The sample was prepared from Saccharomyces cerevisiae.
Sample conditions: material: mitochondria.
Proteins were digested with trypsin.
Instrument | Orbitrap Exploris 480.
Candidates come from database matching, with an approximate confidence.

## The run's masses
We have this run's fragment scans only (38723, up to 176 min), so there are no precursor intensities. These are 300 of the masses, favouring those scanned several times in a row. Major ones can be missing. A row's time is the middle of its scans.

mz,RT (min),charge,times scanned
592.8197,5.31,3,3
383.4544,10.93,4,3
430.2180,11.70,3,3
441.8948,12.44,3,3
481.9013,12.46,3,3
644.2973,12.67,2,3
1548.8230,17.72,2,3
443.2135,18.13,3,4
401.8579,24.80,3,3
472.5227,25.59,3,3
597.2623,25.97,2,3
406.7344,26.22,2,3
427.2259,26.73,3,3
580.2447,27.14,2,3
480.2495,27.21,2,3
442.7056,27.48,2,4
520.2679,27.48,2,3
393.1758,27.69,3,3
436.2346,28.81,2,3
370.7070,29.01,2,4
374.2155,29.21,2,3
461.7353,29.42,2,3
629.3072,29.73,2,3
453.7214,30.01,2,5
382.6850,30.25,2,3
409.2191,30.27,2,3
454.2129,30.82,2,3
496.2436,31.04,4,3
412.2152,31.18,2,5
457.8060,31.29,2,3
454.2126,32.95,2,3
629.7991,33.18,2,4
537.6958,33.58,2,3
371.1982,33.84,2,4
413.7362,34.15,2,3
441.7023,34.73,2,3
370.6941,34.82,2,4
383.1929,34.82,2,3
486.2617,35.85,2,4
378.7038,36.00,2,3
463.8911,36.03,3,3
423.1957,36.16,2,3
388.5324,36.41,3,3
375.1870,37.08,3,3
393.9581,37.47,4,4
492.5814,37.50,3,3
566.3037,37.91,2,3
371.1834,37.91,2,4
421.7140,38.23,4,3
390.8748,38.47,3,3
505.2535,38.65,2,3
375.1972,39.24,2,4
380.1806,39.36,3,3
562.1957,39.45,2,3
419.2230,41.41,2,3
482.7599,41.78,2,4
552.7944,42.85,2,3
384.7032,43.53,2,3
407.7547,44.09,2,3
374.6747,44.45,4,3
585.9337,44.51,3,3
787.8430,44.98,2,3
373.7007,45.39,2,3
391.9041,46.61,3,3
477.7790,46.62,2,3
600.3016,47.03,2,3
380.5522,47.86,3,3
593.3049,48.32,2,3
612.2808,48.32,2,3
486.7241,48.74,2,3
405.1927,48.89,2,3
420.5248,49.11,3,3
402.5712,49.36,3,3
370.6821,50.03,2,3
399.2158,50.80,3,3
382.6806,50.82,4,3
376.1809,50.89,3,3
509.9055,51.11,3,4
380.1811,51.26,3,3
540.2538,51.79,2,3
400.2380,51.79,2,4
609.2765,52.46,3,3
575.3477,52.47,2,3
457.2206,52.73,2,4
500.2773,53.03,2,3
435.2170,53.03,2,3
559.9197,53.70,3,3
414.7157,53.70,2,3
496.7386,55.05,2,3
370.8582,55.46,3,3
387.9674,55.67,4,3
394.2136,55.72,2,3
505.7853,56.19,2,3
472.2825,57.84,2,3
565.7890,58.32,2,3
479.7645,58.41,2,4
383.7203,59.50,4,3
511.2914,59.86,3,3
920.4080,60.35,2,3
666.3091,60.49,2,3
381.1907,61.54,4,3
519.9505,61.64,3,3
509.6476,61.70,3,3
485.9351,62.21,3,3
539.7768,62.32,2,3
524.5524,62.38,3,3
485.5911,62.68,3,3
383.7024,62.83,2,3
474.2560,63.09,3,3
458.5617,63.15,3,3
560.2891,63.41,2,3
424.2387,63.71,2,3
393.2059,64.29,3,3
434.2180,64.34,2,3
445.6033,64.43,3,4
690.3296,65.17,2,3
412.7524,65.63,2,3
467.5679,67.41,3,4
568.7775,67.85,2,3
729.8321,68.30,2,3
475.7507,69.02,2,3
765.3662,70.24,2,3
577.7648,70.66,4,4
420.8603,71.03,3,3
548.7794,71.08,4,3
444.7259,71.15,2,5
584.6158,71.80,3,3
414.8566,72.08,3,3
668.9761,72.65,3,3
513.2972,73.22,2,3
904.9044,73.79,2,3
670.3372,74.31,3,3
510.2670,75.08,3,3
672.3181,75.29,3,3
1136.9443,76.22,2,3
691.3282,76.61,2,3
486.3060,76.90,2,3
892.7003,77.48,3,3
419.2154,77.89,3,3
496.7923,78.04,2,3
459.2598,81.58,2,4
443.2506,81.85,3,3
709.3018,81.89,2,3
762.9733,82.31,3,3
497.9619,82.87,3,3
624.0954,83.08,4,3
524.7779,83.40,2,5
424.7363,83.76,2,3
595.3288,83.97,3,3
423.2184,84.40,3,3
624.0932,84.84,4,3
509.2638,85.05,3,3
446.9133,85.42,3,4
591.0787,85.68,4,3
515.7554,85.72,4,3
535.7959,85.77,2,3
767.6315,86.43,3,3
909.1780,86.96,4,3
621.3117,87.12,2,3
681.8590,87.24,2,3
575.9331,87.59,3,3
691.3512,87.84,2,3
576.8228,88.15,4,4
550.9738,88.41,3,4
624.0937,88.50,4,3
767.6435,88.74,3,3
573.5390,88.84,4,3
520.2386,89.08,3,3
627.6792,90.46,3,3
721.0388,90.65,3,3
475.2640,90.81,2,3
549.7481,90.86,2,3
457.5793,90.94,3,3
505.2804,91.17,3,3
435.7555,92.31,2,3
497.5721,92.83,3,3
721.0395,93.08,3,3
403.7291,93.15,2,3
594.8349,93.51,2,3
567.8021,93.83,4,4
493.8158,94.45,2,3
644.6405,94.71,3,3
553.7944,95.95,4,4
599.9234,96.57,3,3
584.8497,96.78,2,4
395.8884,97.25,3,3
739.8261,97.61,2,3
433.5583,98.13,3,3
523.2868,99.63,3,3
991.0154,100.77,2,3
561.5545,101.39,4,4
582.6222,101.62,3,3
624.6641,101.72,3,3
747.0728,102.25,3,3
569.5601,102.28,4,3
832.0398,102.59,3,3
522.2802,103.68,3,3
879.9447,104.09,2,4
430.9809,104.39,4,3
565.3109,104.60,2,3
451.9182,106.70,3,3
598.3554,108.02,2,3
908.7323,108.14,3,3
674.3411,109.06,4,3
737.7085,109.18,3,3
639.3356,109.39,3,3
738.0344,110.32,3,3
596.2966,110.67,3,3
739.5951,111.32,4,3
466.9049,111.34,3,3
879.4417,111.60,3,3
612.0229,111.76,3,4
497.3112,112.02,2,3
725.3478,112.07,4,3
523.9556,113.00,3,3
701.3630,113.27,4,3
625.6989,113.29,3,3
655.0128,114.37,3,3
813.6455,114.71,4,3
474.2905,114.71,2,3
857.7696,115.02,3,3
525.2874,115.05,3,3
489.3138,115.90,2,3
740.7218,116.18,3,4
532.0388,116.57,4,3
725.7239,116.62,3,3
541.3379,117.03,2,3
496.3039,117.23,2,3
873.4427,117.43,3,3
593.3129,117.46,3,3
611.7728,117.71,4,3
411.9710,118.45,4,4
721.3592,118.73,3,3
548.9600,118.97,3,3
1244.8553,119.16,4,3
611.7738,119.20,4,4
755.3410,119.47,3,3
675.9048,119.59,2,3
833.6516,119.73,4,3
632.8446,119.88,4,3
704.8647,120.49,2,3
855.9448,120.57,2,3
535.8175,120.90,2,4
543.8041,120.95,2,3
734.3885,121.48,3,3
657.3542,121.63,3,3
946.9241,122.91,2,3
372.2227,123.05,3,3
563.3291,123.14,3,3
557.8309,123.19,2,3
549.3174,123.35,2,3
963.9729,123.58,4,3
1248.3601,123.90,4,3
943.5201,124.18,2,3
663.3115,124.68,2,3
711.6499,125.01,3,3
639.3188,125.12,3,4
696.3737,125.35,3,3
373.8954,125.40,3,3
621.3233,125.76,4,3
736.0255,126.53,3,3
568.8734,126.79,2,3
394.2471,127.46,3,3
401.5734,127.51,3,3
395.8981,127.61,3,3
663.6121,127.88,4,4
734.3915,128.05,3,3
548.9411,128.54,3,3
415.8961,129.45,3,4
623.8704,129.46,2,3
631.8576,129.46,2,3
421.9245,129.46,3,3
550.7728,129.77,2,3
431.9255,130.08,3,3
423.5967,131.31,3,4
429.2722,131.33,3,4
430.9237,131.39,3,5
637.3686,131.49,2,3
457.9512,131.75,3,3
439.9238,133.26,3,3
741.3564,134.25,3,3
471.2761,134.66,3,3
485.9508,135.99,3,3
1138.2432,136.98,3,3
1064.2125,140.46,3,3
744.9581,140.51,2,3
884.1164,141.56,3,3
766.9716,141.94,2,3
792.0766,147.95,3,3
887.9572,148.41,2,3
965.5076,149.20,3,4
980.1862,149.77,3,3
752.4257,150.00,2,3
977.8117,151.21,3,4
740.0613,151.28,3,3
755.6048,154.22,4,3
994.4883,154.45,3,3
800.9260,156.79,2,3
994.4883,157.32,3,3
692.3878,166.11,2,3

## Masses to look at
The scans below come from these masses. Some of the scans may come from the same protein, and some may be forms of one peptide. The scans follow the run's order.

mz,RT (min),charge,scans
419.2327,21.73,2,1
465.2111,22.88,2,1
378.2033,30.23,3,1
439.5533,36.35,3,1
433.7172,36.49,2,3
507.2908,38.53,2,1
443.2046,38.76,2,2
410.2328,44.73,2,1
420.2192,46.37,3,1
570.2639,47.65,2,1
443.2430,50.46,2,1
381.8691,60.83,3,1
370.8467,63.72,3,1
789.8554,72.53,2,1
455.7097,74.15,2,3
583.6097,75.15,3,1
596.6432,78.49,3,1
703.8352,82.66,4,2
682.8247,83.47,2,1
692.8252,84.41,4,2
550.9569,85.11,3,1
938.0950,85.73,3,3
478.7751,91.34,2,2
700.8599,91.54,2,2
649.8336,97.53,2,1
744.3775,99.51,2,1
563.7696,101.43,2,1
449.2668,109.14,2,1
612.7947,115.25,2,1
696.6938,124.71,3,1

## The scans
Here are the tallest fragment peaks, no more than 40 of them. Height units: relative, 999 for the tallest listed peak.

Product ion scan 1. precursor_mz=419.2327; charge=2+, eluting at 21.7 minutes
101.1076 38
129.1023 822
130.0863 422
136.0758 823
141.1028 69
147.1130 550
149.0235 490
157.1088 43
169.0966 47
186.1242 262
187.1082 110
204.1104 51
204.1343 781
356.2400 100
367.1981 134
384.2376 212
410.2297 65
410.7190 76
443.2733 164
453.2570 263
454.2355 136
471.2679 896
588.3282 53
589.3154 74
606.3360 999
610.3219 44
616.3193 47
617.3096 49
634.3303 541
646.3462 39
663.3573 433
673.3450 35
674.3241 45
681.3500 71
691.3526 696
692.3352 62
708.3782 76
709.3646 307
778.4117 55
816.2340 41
Likeliest peptide: RAGVSYGK (99%)
Protein: Pyruvate dehydrogenase E1 component subunit alpha, mitochondrial (PDA1, P16387)
Annotation: 147.1130 y1; 204.1343 y2; 367.1981 y3; 454.2355 y4; 610.3219 y6; 681.3500 y7; 384.2376 b4; 471.2679 b5; 634.3303 b6; 691.3526 b7; 129.1023 y1-H2O; 130.0863 y1-NH3; 186.1242 y2-H2O; 187.1082 y2-NH3; 453.2570 b5-H2O; 616.3193 b6-H2O; 617.3096 b6-NH3; 673.3450 b7-H2O; 674.3241 b7-NH3; 356.2400 a4; 443.2733 a5; 606.3360 a6; 663.3573 a7; 410.2297 precursor-H2O²⁺; 410.7190 precursor-NH3²⁺; 101.1076 imm. K; 136.0758 imm. Y

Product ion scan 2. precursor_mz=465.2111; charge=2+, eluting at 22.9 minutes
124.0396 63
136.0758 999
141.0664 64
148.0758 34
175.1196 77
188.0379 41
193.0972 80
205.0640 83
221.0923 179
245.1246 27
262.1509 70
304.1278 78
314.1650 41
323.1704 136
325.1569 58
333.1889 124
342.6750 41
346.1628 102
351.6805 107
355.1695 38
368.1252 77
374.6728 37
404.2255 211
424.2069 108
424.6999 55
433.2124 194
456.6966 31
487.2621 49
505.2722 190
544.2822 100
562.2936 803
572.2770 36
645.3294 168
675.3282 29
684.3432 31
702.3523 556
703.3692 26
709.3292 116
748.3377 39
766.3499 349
Likeliest peptide: YGM[Oxidation]GTAASR (99%)
Protein: Pyruvate dehydrogenase E1 component subunit alpha, mitochondrial (PDA1, P16387)
Annotation: 175.1196 y1; 262.1509 y2; 333.1889 y3; 404.2255 y4; 505.2722 y5; 562.2936 y6; 709.3292 y7; 355.1695 y7²⁺; 766.3499 y8; 221.0923 b2; 368.1252 b3; 245.1246 y2-NH3; 487.2621 y5-H2O; 544.2822 y6-H2O; 645.3294 y7-CH4SO; 323.1704 y7-CH4SO²⁺; 346.1628 y7-H2O²⁺; 702.3523 y8-CH4SO; 748.3377 y8-H2O; 374.6728 y8-H2O²⁺; 304.1278 b3-CH4SO; 193.0972 a2; 433.2124 precursor-CH4SO²⁺; 456.6966 precursor-NH3²⁺; 205.0640 GM[Oxidation] internal; 136.0758 imm. Y

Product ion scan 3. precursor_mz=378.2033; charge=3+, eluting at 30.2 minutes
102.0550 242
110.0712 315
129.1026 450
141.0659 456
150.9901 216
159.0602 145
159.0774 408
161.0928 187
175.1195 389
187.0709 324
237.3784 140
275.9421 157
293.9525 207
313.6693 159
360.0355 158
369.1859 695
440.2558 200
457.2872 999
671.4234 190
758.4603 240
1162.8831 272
Likeliest peptide: GESTSTIPGKR (99%)
Protein: Mitochondrial distribution and morphology protein 34 (MDM34, P53083)
Annotation: 175.1195 y1; 457.2872 y4; 671.4234 y6; 758.4603 y7; 187.0709 b2; 440.2558 y4-NH3; 159.0774 a2; 102.0550 imm. E

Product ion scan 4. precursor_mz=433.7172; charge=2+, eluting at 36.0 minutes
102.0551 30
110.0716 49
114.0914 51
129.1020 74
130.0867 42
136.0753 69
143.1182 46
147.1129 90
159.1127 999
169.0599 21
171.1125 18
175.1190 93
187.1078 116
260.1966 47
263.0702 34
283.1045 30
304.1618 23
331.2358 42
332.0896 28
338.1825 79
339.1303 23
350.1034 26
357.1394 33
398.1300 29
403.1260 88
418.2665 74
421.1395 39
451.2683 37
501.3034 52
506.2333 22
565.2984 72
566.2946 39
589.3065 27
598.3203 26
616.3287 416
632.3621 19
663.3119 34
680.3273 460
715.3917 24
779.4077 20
Likeliest peptide: SVDM[Oxidation]SALK (99%)
Protein: Cytochrome b-c1 complex subunit Rieske, mitochondrial (RIP1, P08067)
Annotation: 147.1129 y1; 260.1966 y2; 331.2358 y3; 418.2665 y4; 565.2984 y5; 680.3273 y6; 187.1078 b2; 129.1020 y1-H2O; 130.0867 y1-NH3; 501.3034 y5-CH4SO; 616.3287 y6-CH4SO; 159.1127 a2; 263.0702 DM[Oxidation] internal; 332.0896 DM[Oxidation]S-H2O internal; 350.1034 DM[Oxidation]S internal; 421.1395 DM[Oxidation]SA internal

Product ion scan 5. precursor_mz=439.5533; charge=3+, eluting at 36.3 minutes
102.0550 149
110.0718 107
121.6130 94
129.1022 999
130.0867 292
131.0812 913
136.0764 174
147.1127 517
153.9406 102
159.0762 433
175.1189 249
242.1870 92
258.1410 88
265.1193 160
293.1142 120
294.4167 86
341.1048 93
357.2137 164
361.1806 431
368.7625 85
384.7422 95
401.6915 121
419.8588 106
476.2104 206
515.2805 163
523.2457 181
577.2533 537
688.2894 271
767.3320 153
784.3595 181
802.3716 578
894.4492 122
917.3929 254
Likeliest peptide: SALKDPQTDADR (99%)
Protein: Cytochrome b-c1 complex subunit Rieske, mitochondrial (RIP1, P08067)
Annotation: 175.1189 y1; 361.1806 y3; 476.2104 y4; 577.2533 y5; 802.3716 y7; 401.6915 y7²⁺; 917.3929 y8; 523.2457 y9²⁺; 159.0762 b2; 515.2805 b5; 258.1410 b5²⁺; 688.2894 y6-NH3; 784.3595 y7-H2O; 131.0812 a2; 242.1870 LK internal; 357.2137 LKD internal

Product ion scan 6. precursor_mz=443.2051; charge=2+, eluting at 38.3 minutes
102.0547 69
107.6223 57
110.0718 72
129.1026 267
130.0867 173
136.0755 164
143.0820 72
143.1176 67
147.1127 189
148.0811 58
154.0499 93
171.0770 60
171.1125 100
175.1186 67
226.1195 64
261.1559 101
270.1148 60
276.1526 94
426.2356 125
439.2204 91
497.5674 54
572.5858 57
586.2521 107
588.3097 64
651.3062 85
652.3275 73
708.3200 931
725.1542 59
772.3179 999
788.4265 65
Likeliest peptide: IGEM[Oxidation]YEK (99%)
Protein: Protein MRG3-like (YKL133C, P36066)
Annotation: 147.1127 y1; 276.1526 y2; 439.2204 y3; 586.2521 y4; 772.3179 y6; 171.1125 b2; 129.1026 y1-H2O; 130.0867 y1-NH3; 708.3200 y6-CH4SO; 143.1176 a2; 102.0547 imm. E; 136.0755 imm. Y

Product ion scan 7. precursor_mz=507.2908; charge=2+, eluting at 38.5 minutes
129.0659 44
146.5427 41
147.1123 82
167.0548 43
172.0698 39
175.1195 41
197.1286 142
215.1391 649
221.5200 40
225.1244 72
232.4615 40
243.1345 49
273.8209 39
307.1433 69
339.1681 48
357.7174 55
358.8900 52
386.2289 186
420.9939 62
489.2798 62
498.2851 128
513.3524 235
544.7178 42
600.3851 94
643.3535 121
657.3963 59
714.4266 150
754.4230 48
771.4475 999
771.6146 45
Likeliest peptide: EIGGGSPIRK (99%)
Protein: Ferrochelatase, mitochondrial (HEM15, P16622)
Annotation: 147.1123 y1; 513.3524 y4; 600.3851 y5; 714.4266 y7; 357.7174 y7²⁺; 771.4475 y8; 386.2289 y8²⁺; 243.1345 b2; 754.4230 y8-NH3; 225.1244 b2-H2O; 339.1681 b4-H2O; 215.1391 a2; 498.2851 precursor-H2O²⁺

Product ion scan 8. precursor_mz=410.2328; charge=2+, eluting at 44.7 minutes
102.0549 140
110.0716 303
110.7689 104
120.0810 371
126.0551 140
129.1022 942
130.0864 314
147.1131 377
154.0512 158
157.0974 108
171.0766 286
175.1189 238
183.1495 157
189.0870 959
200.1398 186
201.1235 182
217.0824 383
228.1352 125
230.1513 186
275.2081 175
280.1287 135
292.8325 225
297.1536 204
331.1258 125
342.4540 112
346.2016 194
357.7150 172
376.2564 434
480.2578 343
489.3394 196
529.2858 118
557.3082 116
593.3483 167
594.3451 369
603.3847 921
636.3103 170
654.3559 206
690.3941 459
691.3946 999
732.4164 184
Likeliest peptide: SENITKK (99%)
Protein: Ferrochelatase, mitochondrial (HEM15, P16622)
Annotation: 147.1131 y1; 275.2081 y2; 376.2564 y3; 489.3394 y4; 603.3847 y5; 217.0824 b2; 331.1258 b3; 129.1022 y1-H2O; 130.0864 y1-NH3; 357.7150 y6-H2O²⁺; 189.0870 a2; 102.0549 imm. E

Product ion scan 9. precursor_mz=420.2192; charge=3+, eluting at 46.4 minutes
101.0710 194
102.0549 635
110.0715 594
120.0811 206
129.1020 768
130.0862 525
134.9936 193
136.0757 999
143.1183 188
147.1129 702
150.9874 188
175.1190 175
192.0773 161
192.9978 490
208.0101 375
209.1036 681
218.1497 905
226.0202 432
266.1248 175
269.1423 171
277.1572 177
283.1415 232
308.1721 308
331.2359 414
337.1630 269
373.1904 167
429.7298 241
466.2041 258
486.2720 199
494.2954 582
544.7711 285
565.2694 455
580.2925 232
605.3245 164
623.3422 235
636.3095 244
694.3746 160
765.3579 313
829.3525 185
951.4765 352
Likeliest peptide: no reliable match

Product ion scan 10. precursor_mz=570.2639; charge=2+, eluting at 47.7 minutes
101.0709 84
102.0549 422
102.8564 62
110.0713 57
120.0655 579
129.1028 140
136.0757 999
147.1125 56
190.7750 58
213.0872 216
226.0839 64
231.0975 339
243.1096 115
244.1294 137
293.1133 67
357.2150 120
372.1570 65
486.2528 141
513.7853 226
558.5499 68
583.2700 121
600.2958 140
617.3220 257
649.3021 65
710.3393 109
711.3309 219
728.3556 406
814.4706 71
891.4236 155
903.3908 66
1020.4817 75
Likeliest peptide: KDIENQYET (99%)
Protein: Keratin, type I cytoskeletal 9 (KRT9, P35527, Homo sapiens) (or a close relative), a common contaminant
Annotation: 120.0655 y1; 244.1294 b2; 357.2150 b3; 486.2528 b4; 600.2958 b5; 728.3556 b6; 891.4236 b7; 1020.4817 b8; 102.0549 y1-H2O; 231.0975 y2-H2O; 583.2700 b5-NH3; 710.3393 b6-H2O; 711.3309 b6-NH3; 243.1096 NQ internal; 293.1133 YE internal; 101.0709 imm. Q; 136.0757 imm. Y

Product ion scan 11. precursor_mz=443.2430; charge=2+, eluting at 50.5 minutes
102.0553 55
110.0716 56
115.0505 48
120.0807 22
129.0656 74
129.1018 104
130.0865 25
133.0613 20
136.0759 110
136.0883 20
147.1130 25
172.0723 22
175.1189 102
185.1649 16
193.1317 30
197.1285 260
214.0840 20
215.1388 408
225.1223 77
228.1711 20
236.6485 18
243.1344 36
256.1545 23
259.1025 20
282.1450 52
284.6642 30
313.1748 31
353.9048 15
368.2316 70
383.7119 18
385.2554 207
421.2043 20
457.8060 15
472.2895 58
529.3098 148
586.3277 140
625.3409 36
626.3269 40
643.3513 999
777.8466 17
Relative to scan 7, the neutral mass is about 128.10 Da lighter. The peaks in common include scan 7's b2. Moved by the same mass: scan 7's y4 to 385.2554 (y3 here), y5 to 472.2895 (y4 here), y7 to 586.3277 (y6 here), y8 to 643.3513 (y7 here).
Likeliest peptide: EIGGGSPIR (99%)
Protein: Ferrochelatase, mitochondrial (HEM15, P16622)
Annotation: 175.1189 y1; 385.2554 y3; 472.2895 y4; 236.6485 y4²⁺; 529.3098 y5; 586.3277 y6; 643.3513 y7; 243.1344 b2; 368.2316 y3-NH3; 256.1545 y5-H2O²⁺; 284.6642 y6-H2O²⁺; 625.3409 y7-H2O; 626.3269 y7-NH3; 313.1748 y7-H2O²⁺; 225.1223 b2-H2O; 282.1450 b3-H2O; 102.0553 a1; 215.1388 a2; 115.0505 GG internal; 172.0723 GGG internal; 259.1025 GGGS internal

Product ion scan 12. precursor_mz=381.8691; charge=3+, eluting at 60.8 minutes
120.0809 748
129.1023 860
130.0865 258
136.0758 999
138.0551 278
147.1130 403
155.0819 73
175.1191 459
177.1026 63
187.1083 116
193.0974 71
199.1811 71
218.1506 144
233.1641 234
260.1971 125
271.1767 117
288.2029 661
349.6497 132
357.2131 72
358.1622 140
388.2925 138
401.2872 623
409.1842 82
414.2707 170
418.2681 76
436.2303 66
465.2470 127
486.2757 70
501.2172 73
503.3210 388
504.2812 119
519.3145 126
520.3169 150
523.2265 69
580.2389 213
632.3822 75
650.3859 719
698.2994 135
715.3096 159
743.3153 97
Likeliest peptide: DVH[Carbamidomethyl]NGYILR (65%) or [Carbamidomethyl]-DVHNGYILR (5%) or D[Carbamidomethyl]VHNGYILR (5%) or something unlisted (25%)
Protein: Intron-encoded RNA maturase bI4 (BI4, P03879) (or a close relative), if the peptide is right
Annotation (first sequence): 175.1191 y1; 288.2029 y2; 401.2872 y3; 465.2470 y7²⁺; 409.1842 b3; 523.2265 b4; 743.3153 b6; 271.1767 y2-NH3; 187.1083 a2; 136.0758 imm. Y

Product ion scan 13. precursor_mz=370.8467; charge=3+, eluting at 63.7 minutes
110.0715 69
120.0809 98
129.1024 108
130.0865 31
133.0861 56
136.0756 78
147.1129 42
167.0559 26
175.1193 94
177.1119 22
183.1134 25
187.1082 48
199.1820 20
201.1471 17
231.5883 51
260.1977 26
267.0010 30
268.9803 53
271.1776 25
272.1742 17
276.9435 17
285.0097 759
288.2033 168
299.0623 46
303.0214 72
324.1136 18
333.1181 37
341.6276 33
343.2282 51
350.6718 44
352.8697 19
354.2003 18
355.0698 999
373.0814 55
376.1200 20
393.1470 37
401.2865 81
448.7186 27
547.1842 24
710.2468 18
Likeliest peptide: DVHNGYILR + an aluminium ion in place of three protons (+23.958 Da) (site open) (90%)
Protein: Intron-encoded RNA maturase bI4 (BI4, P03879) (or a close relative)
Annotation: 175.1193 y1; 288.2033 y2; 401.2865 y3; 201.1471 y3²⁺; 376.1200 b3; 547.1842 b5; 710.2468 b6; 271.1776 y2-NH3; 110.0715 imm. H; 136.0756 imm. Y

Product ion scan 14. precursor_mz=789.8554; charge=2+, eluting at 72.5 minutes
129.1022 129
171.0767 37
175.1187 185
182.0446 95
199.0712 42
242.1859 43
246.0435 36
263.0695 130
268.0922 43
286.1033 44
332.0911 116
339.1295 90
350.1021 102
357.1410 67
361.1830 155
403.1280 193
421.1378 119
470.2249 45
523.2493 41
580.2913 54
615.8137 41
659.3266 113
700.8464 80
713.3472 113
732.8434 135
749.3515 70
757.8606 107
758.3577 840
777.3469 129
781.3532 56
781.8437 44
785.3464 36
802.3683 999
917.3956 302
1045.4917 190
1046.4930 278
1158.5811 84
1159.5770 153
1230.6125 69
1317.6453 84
Relative to scan 5, this peptide measures about 262.06 Da heavier. The peaks in common include that scan's y1, y3, y7, y8 and y9²⁺. Shifted by that mass: that scan's b2 to 421.1378 (b4 here), b5 to 777.3469 (b7 here).
Likeliest peptide: DM[Oxidation]SALKDPQTDADR (99%)
Protein: Cytochrome b-c1 complex subunit Rieske, mitochondrial (RIP1, P08067)
Annotation: 175.1187 y1; 361.1830 y3; 802.3683 y7; 917.3956 y8; 1045.4917 y9; 523.2493 y9²⁺; 1158.5811 y10; 263.0695 b2; 350.1021 b3; 421.1378 b4; 777.3469 b7; 785.3464 y7-NH3; 199.0712 b2-CH4SO; 286.1033 b3-CH4SO; 332.0911 b3-H2O; 357.1410 b4-CH4SO; 403.1280 b4-H2O; 470.2249 b5-CH4SO; 713.3472 b7-CH4SO; 749.3515 a7; 757.8606 precursor-CH4SO²⁺; 242.1859 LK internal

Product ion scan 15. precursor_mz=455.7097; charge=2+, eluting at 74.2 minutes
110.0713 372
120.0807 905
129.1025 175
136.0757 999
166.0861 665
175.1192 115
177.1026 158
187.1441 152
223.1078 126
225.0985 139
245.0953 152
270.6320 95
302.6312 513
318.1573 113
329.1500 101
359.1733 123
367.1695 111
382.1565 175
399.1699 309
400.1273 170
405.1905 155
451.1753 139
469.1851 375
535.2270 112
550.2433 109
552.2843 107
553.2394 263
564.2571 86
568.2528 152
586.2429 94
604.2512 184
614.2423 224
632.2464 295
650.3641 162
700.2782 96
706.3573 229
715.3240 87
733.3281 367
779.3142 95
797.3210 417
Likeliest peptide: IPM[Oxidation]HSYF (99%)
Protein: Intron-encoded RNA maturase bI4 (BI4, P03879) (or a close relative)
Annotation: 166.0861 y1; 329.1500 y2; 553.2394 y4; 700.2782 y5; 797.3210 y6; 399.1699 y6²⁺; 535.2270 y4-H2O; 733.3281 y6-CH4SO; 779.3142 y6-H2O; 367.1695 y6-CH4SO²⁺; 564.2571 b5-H2O; 225.0985 HS internal; 245.0953 PM[Oxidation] internal; 382.1565 PM[Oxidation]H internal; 469.1851 PM[Oxidation]HS internal; 632.2464 PM[Oxidation]HSY internal; 110.0713 imm. H; 120.0807 imm. F; 136.0757 imm. Y

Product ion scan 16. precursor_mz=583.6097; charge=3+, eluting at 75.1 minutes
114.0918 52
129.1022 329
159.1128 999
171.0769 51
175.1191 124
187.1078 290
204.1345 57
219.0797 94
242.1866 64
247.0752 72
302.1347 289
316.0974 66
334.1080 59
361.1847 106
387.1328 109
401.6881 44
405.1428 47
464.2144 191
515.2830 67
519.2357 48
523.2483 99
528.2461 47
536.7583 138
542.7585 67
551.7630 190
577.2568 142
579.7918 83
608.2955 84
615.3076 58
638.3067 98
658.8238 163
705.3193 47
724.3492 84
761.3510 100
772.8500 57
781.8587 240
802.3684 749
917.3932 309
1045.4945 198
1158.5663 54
Compared with scan 5, this peptide measures about 432.17 Da heavier. Shared peaks include that scan's y1, y3, y5, y7, y7²⁺, y8 and y9²⁺.
Likeliest peptide: SVDMSALKDPQTDADR (99%)
Protein: Cytochrome b-c1 complex subunit Rieske, mitochondrial (RIP1, P08067)
Annotation: 175.1191 y1; 361.1847 y3; 577.2568 y5; 705.3193 y6; 802.3684 y7; 401.6881 y7²⁺; 917.3932 y8; 1045.4945 y9; 523.2483 y9²⁺; 1158.5663 y10; 579.7918 y10²⁺; 615.3076 y11²⁺; 658.8238 y12²⁺; 724.3492 y13²⁺; 781.8587 y14²⁺; 187.1078 b2; 302.1347 b3; 772.8500 y14-H2O²⁺; 159.1128 a2; 219.0797 MS internal; 242.1866 LK internal; 247.0752 DM internal; 316.0974 DMS-H2O internal; 334.1080 DMS internal; 405.1428 DMSA internal

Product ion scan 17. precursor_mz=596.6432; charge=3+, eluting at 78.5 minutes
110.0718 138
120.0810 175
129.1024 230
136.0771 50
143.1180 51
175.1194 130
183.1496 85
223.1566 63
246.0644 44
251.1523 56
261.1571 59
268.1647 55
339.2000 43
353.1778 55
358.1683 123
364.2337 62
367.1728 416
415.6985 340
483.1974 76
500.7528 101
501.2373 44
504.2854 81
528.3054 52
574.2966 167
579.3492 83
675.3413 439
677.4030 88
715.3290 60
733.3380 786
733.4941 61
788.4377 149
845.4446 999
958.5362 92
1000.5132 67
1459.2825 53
Likeliest peptide: HIHGSSNPLGITGNLDR (99%)
Protein: Intron-encoded RNA maturase bI4 (BI4, P03879) (or a close relative)
Annotation: 175.1194 y1; 574.2966 y5; 675.3413 y6; 788.4377 y7; 845.4446 y8; 958.5362 y9; 528.3054 y10²⁺; 251.1523 b2; 733.3380 b7; 367.1728 b7²⁺; 415.6985 b8²⁺; 1000.5132 b10; 500.7528 b10²⁺; 715.3290 b7-H2O; 358.1683 b7-H2O²⁺; 223.1566 a2; 268.1647 PLG internal; 110.0718 imm. H

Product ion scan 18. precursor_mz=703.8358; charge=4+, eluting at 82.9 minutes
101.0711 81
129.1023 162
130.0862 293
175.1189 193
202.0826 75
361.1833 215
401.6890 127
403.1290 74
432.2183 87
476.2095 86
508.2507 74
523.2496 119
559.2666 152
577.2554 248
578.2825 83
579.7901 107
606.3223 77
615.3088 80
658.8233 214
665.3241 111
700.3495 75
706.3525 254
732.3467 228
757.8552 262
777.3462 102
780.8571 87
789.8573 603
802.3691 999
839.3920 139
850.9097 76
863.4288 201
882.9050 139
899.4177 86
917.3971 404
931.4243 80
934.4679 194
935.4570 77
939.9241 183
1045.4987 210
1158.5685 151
Relative to scan 14, the neutral mass is about 1233.62 Da heavier. Shared peaks include that scan's y1, y3, y7, y8, y9, y9²⁺ and y10.
Likeliest peptide: TPHE[Methyl]IQE[Methyl]ANSVDM[Oxidation]SALKDPQTDADR (75%) or something unlisted (25%)
Protein: Cytochrome b-c1 complex subunit Rieske, mitochondrial (RIP1, P08067), if the peptide is right
Annotation: 175.1189 y1; 361.1833 y3; 476.2095 y4; 577.2554 y5; 802.3691 y7; 401.6890 y7²⁺; 917.3971 y8; 1045.4987 y9; 523.2496 y9²⁺; 1158.5685 y10; 579.7901 y10²⁺; 615.3088 y11²⁺; 658.8233 y12²⁺; 732.3467 y13²⁺; 789.8573 y14²⁺; 839.3920 y15²⁺; 882.9050 y16²⁺; 939.9241 y17²⁺; 863.4288 b7; 432.2183 b7²⁺; 934.4679 b8; 700.3495 y13-CH4SO²⁺; 757.8552 y14-CH4SO²⁺; 780.8571 y14-H2O²⁺; 850.9097 y16-CH4SO²⁺; 931.4243 y17-NH3²⁺; 559.2666 b10-H2O²⁺; 202.0826 NS internal; 101.0711 imm. Q

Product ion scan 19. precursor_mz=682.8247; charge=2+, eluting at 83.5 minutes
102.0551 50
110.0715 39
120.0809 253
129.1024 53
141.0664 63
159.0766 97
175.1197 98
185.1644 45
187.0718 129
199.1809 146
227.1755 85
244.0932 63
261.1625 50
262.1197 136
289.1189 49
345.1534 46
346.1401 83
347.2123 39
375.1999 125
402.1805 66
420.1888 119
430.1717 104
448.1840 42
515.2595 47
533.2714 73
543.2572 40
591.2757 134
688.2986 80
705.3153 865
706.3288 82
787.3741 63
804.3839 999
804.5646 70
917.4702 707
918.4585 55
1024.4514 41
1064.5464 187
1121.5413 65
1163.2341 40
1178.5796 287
Likeliest peptide: GEGGFLLNSEGER (99%)
Protein: Succinate dehydrogenase [ubiquinone] flavoprotein subunit 2, mitochondrial (YJL045W, P47052)
Annotation: 175.1197 y1; 804.3839 y7; 917.4702 y8; 1064.5464 y9; 1178.5796 y11; 187.0718 b2; 244.0932 b3; 448.1840 b5; 430.1717 b5-H2O; 543.2572 b6-H2O; 159.0766 a2; 420.1888 a5; 199.1809 LL-CO internal; 227.1755 LL internal; 261.1625 FL internal; 262.1197 GGF internal; 102.0551 imm. E; 120.0809 imm. F

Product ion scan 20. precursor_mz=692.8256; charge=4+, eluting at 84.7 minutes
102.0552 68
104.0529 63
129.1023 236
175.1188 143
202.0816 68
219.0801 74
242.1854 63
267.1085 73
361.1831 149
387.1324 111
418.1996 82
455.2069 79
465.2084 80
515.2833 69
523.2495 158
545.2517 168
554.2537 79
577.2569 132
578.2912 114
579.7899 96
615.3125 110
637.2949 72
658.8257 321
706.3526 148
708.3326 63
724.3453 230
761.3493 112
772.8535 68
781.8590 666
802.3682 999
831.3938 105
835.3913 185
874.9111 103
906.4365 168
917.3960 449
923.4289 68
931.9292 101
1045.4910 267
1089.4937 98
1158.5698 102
Against scan 16, the neutral mass is about 1019.47 Da heavier. Recurring here: scan 16's y9, y9²⁺, y10, y10²⁺, y11²⁺, y12²⁺, y13²⁺ and y14²⁺.
Likeliest peptide: TPHEIQEANSVDMSALKDPQTDADR (99%)
Protein: Cytochrome b-c1 complex subunit Rieske, mitochondrial (RIP1, P08067)
Annotation: 175.1188 y1; 361.1831 y3; 577.2569 y5; 802.3682 y7; 917.3960 y8; 1045.4910 y9; 523.2495 y9²⁺; 1158.5698 y10; 579.7899 y10²⁺; 615.3125 y11²⁺; 658.8257 y12²⁺; 724.3453 y13²⁺; 781.8590 y14²⁺; 831.3938 y15²⁺; 874.9111 y16²⁺; 931.9292 y17²⁺; 465.2084 b4; 578.2912 b5; 706.3526 b6; 835.3913 b7; 418.1996 b7²⁺; 906.4365 b8; 554.2537 b10²⁺; 772.8535 y14-H2O²⁺; 1089.4937 b10-H2O; 545.2517 b10-H2O²⁺; 923.4289 precursor³⁺; 202.0816 NS internal; 219.0801 MS internal; 242.1854 LK internal; 267.1085 HE internal; 102.0552 imm. E; 104.0529 imm. M

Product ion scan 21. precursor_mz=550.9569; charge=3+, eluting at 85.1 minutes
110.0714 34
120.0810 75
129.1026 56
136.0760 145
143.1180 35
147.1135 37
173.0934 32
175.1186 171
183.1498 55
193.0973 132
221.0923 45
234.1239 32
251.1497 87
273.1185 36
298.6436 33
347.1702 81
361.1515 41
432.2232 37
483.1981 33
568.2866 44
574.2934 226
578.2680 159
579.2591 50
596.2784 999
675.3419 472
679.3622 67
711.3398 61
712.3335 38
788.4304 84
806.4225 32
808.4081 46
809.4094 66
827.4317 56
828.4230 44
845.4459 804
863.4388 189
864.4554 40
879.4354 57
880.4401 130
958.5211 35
Relative to scan 17, this peptide measures about 137.06 Da lighter. The peaks in common include that scan's y1, y5, y6, y7, y8 and y9. Moved by the same mass, divided by the ion's charge: that scan's b7 to 596.2784 (b6 here), b7²⁺ to 298.6436 (b6²⁺ here), b8²⁺ to 347.1702 (b7²⁺ here), b10 to 863.4388 (b9 here), b10²⁺ to 432.2232 (b9²⁺ here).
Likeliest peptide: IHGSSNPLGITGNLDR (99%)
Protein: Intron-encoded RNA maturase bI4 (BI4, P03879) (or a close relative)
Annotation: 175.1186 y1; 574.2934 y5; 675.3419 y6; 788.4304 y7; 845.4459 y8; 958.5211 y9; 251.1497 b2; 596.2784 b6; 298.6436 b6²⁺; 347.1702 b7²⁺; 806.4225 b8; 863.4388 b9; 432.2232 b9²⁺; 273.1185 y2-NH3; 827.4317 y8-H2O; 828.4230 y8-NH3; 578.2680 b6-H2O; 579.2591 b6-NH3; 568.2866 a6; 110.0714 imm. H

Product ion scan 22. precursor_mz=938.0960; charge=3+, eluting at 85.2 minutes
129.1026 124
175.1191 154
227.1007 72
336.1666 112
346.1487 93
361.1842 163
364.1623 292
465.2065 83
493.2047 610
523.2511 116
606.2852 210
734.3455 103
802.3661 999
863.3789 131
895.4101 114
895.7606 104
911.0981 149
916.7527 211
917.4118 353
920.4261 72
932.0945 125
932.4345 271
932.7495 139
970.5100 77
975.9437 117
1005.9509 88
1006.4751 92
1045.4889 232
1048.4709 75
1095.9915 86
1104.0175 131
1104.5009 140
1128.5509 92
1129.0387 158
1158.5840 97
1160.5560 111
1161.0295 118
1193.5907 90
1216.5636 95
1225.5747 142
Relative to scan 20, the neutral mass is about 43.99 Da heavier. Recurring here: that scan's y1, y3, y7, y8, y9, y9²⁺ and y10.
Likeliest peptide: [Formyl]-TPHEIQEANSVDM[Oxidation]SALKDPQTDADR (85%) or something unlisted (15%)
Protein: Cytochrome b-c1 complex subunit Rieske, mitochondrial (RIP1, P08067)
Annotation: 175.1191 y1; 361.1842 y3; 802.3661 y7; 917.4118 y8; 1045.4889 y9; 523.2511 y9²⁺; 1158.5840 y10; 1104.0175 y20²⁺; 1160.5560 y21²⁺; 227.1007 b2; 364.1623 b3; 493.2047 b4; 606.2852 b5; 734.3455 b6; 863.3789 b7; 1048.4709 b9; 1005.9509 b18²⁺; 346.1487 b3-H2O; 1216.5636 b11-H2O; 336.1666 a3; 465.2065 a4; 932.0945 precursor-H2O³⁺; 932.4345 precursor-NH3³⁺

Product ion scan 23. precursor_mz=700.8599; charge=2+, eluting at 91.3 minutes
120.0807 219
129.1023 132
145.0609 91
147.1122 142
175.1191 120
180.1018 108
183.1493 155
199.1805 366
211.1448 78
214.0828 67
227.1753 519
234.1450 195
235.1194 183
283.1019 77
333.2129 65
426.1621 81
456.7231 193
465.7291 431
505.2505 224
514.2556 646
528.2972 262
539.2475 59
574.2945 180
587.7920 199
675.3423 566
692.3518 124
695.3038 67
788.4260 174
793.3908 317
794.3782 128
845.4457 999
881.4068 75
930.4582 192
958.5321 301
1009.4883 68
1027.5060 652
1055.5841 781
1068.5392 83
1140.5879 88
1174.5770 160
Relative to scan 21, this peptide measures about 250.14 Da lighter. The peaks in common include that scan's y1, y5, y6, y7, y8 and y9.
Likeliest peptide: GSSNPLGITGNLDR (99%)
Protein: Intron-encoded RNA maturase bI4 (BI4, P03879) (or a close relative)
Annotation: 175.1191 y1; 574.2945 y5; 675.3423 y6; 788.4260 y7; 845.4457 y8; 958.5321 y9; 1055.5841 y10; 528.2972 y10²⁺; 145.0609 b2; 214.0828 b3-H2O; 426.1621 b5-NH3; 539.2475 b6-NH3; 692.3518 precursor-NH3²⁺

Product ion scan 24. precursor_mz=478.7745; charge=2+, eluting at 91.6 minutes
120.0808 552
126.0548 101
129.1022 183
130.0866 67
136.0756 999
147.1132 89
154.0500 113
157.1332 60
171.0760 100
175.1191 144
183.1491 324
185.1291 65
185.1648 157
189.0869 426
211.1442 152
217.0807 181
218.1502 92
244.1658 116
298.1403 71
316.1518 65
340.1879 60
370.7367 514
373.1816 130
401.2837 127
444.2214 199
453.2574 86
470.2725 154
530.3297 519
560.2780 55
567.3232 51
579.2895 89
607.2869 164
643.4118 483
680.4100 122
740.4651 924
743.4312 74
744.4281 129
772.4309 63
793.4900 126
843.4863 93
Likeliest peptide: SEPLELIR (85%) or something unlisted (15%)
Protein: Protein MRG3-like (YKL133C, P36066)
Annotation: 175.1191 y1; 401.2837 y3; 530.3297 y4; 643.4118 y5; 740.4651 y6; 370.7367 y6²⁺; 217.0807 b2; 189.0869 a2; 183.1491 PL-CO internal; 211.1442 PL internal; 340.1879 EPL internal

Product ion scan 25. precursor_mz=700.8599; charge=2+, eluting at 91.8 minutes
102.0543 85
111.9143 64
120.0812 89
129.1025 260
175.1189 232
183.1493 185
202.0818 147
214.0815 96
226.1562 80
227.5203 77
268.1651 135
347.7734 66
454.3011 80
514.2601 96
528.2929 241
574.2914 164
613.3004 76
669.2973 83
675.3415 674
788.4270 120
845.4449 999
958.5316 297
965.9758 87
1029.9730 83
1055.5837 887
Same precursor as scan 23. The peaks in common include that scan's y1, y5, y6, y7, y8, y9, y10 and y10²⁺.
Likeliest peptide: GSSNPLGITGNLDR (99%)
Protein: Intron-encoded RNA maturase bI4 (BI4, P03879) (or a close relative)
Annotation: 175.1189 y1; 574.2914 y5; 675.3415 y6; 788.4270 y7; 845.4449 y8; 958.5316 y9; 1055.5837 y10; 528.2929 y10²⁺; 613.3004 b7; 214.0815 b3-H2O; 202.0818 SN internal; 268.1651 PLG internal

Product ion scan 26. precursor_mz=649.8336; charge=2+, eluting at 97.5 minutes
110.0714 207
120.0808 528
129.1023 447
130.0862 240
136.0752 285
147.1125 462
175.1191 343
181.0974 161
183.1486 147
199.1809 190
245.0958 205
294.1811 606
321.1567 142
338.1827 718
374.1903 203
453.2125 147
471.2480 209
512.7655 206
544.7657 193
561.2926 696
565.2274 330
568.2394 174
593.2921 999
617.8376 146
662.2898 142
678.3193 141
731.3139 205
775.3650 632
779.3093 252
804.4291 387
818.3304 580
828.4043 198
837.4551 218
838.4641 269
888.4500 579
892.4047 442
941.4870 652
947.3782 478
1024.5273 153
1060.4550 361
Likeliest peptide: IPM[Oxidation]HSYFIFK (99%)
Protein: Intron-encoded RNA maturase bI4 (BI4, P03879) (or a close relative)
Annotation: 147.1125 y1; 294.1811 y2; 804.4291 y6; 941.4870 y7; 471.2480 y7²⁺; 544.7657 y8²⁺; 593.2921 y9²⁺; 892.4047 b7; 129.1023 y1-H2O; 130.0862 y1-NH3; 1024.5273 y8-CH4SO; 512.7655 y8-CH4SO²⁺; 561.2926 y9-CH4SO²⁺; 828.4043 b7-CH4SO; 183.1486 a2; 617.8376 precursor-CH4SO²⁺; 110.0714 imm. H; 120.0808 imm. F; 136.0752 imm. Y

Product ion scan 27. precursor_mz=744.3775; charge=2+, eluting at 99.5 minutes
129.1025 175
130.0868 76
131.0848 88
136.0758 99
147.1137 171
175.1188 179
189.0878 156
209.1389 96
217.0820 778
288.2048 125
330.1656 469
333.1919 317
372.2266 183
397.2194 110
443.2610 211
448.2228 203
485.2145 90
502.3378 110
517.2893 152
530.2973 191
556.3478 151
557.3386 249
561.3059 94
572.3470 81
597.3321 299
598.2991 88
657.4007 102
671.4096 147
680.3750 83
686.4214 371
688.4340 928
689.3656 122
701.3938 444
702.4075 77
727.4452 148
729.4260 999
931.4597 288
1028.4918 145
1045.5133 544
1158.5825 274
Likeliest peptide: SELLNNQQLDWK (99%)
Protein: Protein MRG3-like (YKL133C, P36066)
Annotation: 147.1137 y1; 333.1919 y2; 448.2228 y3; 561.3059 y4; 689.3656 y5; 931.4597 y7; 1045.5133 y8; 1158.5825 y9; 217.0820 b2; 330.1656 b3; 129.1025 y1-H2O; 130.0868 y1-NH3; 1028.4918 y8-NH3; 189.0878 a2; 485.2145 NNQQ internal

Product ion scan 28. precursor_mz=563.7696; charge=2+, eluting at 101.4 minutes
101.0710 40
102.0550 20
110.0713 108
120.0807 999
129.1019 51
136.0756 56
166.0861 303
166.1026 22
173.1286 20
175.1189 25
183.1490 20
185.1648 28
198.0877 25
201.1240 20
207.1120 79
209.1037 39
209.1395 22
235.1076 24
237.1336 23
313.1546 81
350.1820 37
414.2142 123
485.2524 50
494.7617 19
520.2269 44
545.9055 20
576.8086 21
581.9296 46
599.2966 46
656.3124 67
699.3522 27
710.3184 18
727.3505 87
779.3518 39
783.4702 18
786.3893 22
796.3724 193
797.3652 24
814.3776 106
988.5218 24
Likeliest peptide: YLHANGASFF (99%)
Protein: Intron-encoded RNA maturase bI4 (BI4, P03879) (or a close relative)
Annotation: 166.0861 y1; 313.1546 y2; 414.2142 b3; 485.2524 b4; 599.2966 b5; 656.3124 b6; 727.3505 b7; 814.3776 b8; 710.3184 b7-NH3; 796.3724 b8-H2O; 797.3652 b8-NH3; 699.3522 a7; 786.3893 a8; 207.1120 SF-CO internal; 209.1037 HA internal; 235.1076 SF internal; 110.0713 imm. H; 120.0807 imm. F; 136.0756 imm. Y

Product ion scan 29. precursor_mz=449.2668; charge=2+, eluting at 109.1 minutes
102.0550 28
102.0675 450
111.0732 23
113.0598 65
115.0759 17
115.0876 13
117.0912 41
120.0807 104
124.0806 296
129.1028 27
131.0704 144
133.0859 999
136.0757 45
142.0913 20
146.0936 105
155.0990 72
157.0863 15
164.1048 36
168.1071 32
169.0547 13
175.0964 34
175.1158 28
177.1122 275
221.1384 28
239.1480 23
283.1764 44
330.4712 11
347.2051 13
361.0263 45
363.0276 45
Likeliest peptide: no peptide assigned

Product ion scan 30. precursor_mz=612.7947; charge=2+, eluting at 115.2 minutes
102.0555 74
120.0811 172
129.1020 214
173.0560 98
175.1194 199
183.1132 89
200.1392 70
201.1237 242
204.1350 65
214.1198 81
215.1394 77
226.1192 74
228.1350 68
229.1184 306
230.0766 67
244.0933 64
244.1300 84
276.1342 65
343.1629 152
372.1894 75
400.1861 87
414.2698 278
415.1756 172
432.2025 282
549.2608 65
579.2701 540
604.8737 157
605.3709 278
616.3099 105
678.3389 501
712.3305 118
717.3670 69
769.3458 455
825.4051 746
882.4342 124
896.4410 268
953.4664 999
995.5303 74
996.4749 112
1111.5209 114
Likeliest peptide: N[Deamidated]GVGAFVFPC[Carbamidomethyl]R (98%)
Protein: Large ribosomal subunit protein mL43 (MRPL51, Q06090)
Annotation: 175.1194 y1; 432.2025 y3; 579.2701 y4; 678.3389 y5; 825.4051 y6; 896.4410 y7; 953.4664 y8; 173.0560 b2; 400.1861 b5; 415.1756 y3-NH3; 244.1300 a3; 372.1894 a5; 214.1198 GVG internal; 228.1350 VGA internal; 276.1342 GAF internal; 120.0811 imm. F

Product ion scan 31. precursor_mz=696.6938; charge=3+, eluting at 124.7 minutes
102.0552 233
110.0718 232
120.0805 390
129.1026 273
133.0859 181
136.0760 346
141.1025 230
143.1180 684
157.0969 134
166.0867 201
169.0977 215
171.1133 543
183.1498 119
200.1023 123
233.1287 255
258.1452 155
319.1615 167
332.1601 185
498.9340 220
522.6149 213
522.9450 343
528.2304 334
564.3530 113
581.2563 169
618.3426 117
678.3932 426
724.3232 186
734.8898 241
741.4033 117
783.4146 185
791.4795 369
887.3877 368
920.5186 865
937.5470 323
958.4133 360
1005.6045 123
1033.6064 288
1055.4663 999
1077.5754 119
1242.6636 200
Likeliest peptide: KGPAPLNLEIPAYE[Methyl]FDGDK (90%)
Protein: Cytochrome b-c1 complex subunit Rieske, mitochondrial (RIP1, P08067)
Annotation: 319.1615 y3; 581.2563 y5; 724.3232 y6; 887.3877 y7; 958.4133 y8; 1055.4663 y9; 528.2304 y9²⁺; 564.3530 b6; 678.3932 b7; 791.4795 b8; 920.5186 b9; 1033.6064 b10; 129.1026 y1-H2O; 169.0977 b2-NH3; 133.0859 b3-H2O²⁺; 1005.6045 a10; 332.1601 PAY internal; 102.0552 imm. E; 120.0805 imm. F; 136.0760 imm. Y

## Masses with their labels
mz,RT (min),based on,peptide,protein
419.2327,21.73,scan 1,RAGVSYGK,PDA1
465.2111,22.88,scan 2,YGM[Oxidation]GTAASR,PDA1
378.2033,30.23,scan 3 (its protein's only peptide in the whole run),GESTSTIPGKR,MDM34 (rests on one peptide)
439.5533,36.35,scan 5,SALKDPQTDADR,RIP1
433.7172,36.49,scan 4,SVDM[Oxidation]SALK,RIP1
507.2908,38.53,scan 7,EIGGGSPIRK,HEM15
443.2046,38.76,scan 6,IGEM[Oxidation]YEK,YKL133C
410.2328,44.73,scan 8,SENITKK,HEM15
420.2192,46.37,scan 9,unassigned,-
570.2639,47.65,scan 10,KDIENQYET,"KRT9 of Homo sapiens (or a close relative), a contaminant"
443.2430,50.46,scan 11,EIGGGSPIR,HEM15
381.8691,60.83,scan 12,DVH[Carbamidomethyl]NGYILR (uncertain),"BI4 (or a close relative), if the peptide is right"
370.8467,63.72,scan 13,DVHNGYILR with an aluminium ion in place of three protons (+23.958 Da) (unlocalised),BI4 (or a close relative)
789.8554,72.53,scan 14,DM[Oxidation]SALKDPQTDADR,RIP1
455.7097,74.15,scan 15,IPM[Oxidation]HSYF,BI4 (or a close relative)
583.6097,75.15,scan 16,SVDMSALKDPQTDADR,RIP1
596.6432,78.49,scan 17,HIHGSSNPLGITGNLDR,BI4 (or a close relative)
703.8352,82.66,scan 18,TPHE[Methyl]IQE[Methyl]ANSVDM[Oxidation]SALKDPQTDADR (uncertain),"RIP1, if the peptide is right"
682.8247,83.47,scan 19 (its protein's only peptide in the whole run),GEGGFLLNSEGER,YJL045W (rests on one peptide)
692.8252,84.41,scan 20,TPHEIQEANSVDMSALKDPQTDADR,RIP1
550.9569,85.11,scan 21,IHGSSNPLGITGNLDR,BI4 (or a close relative)
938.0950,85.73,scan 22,[Formyl]-TPHEIQEANSVDM[Oxidation]SALKDPQTDADR,RIP1
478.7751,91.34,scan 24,SEPLELIR,YKL133C
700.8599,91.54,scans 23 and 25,GSSNPLGITGNLDR,BI4 (or a close relative)
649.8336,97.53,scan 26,IPM[Oxidation]HSYFIFK,BI4 (or a close relative)
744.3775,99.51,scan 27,SELLNNQQLDWK,YKL133C
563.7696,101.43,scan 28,YLHANGASFF,BI4 (or a close relative)
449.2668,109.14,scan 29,unassigned,-
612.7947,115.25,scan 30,N[Deamidated]GVGAFVFPC[Carbamidomethyl]R,MRPL51
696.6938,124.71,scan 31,KGPAPLNLEIPAYE[Methyl]FDGDK,RIP1

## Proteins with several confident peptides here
- Scans 1 and 2: 2 peptides of Pyruvate dehydrogenase E1 component subunit alpha, mitochondrial (PDA1, P16387). These scans cover residues 162-169 and 247-255 of its 420 residues.
- Scans 4, 5, 14, 16, 20, 22 and 31: 6 peptides of Cytochrome b-c1 complex subunit Rieske, mitochondrial (RIP1, P08067). These scans cover residues 122-146 and 193-211 of its 215 residues. Scan 18 may belong here too.
- Scans 6, 24 and 27: 3 peptides of Protein MRG3-like (YKL133C, P36066). These scans cover residues 134-140, 226-237 and 354-361 of its 463 residues.
- Scans 7, 8 and 11: 3 peptides of Ferrochelatase, mitochondrial (HEM15, P16622). These scans cover residues 97-106 and 210-216 of its 393 residues.
- Scans 13, 15, 17, 21, 23, 25, 26 and 28: 7 peptides of Intron-encoded RNA maturase bI4 (BI4, P03879). These scans cover residues 71-89 and 202-228 of its 638 residues. Each could also come from a close relative. Scan 12 may belong here too.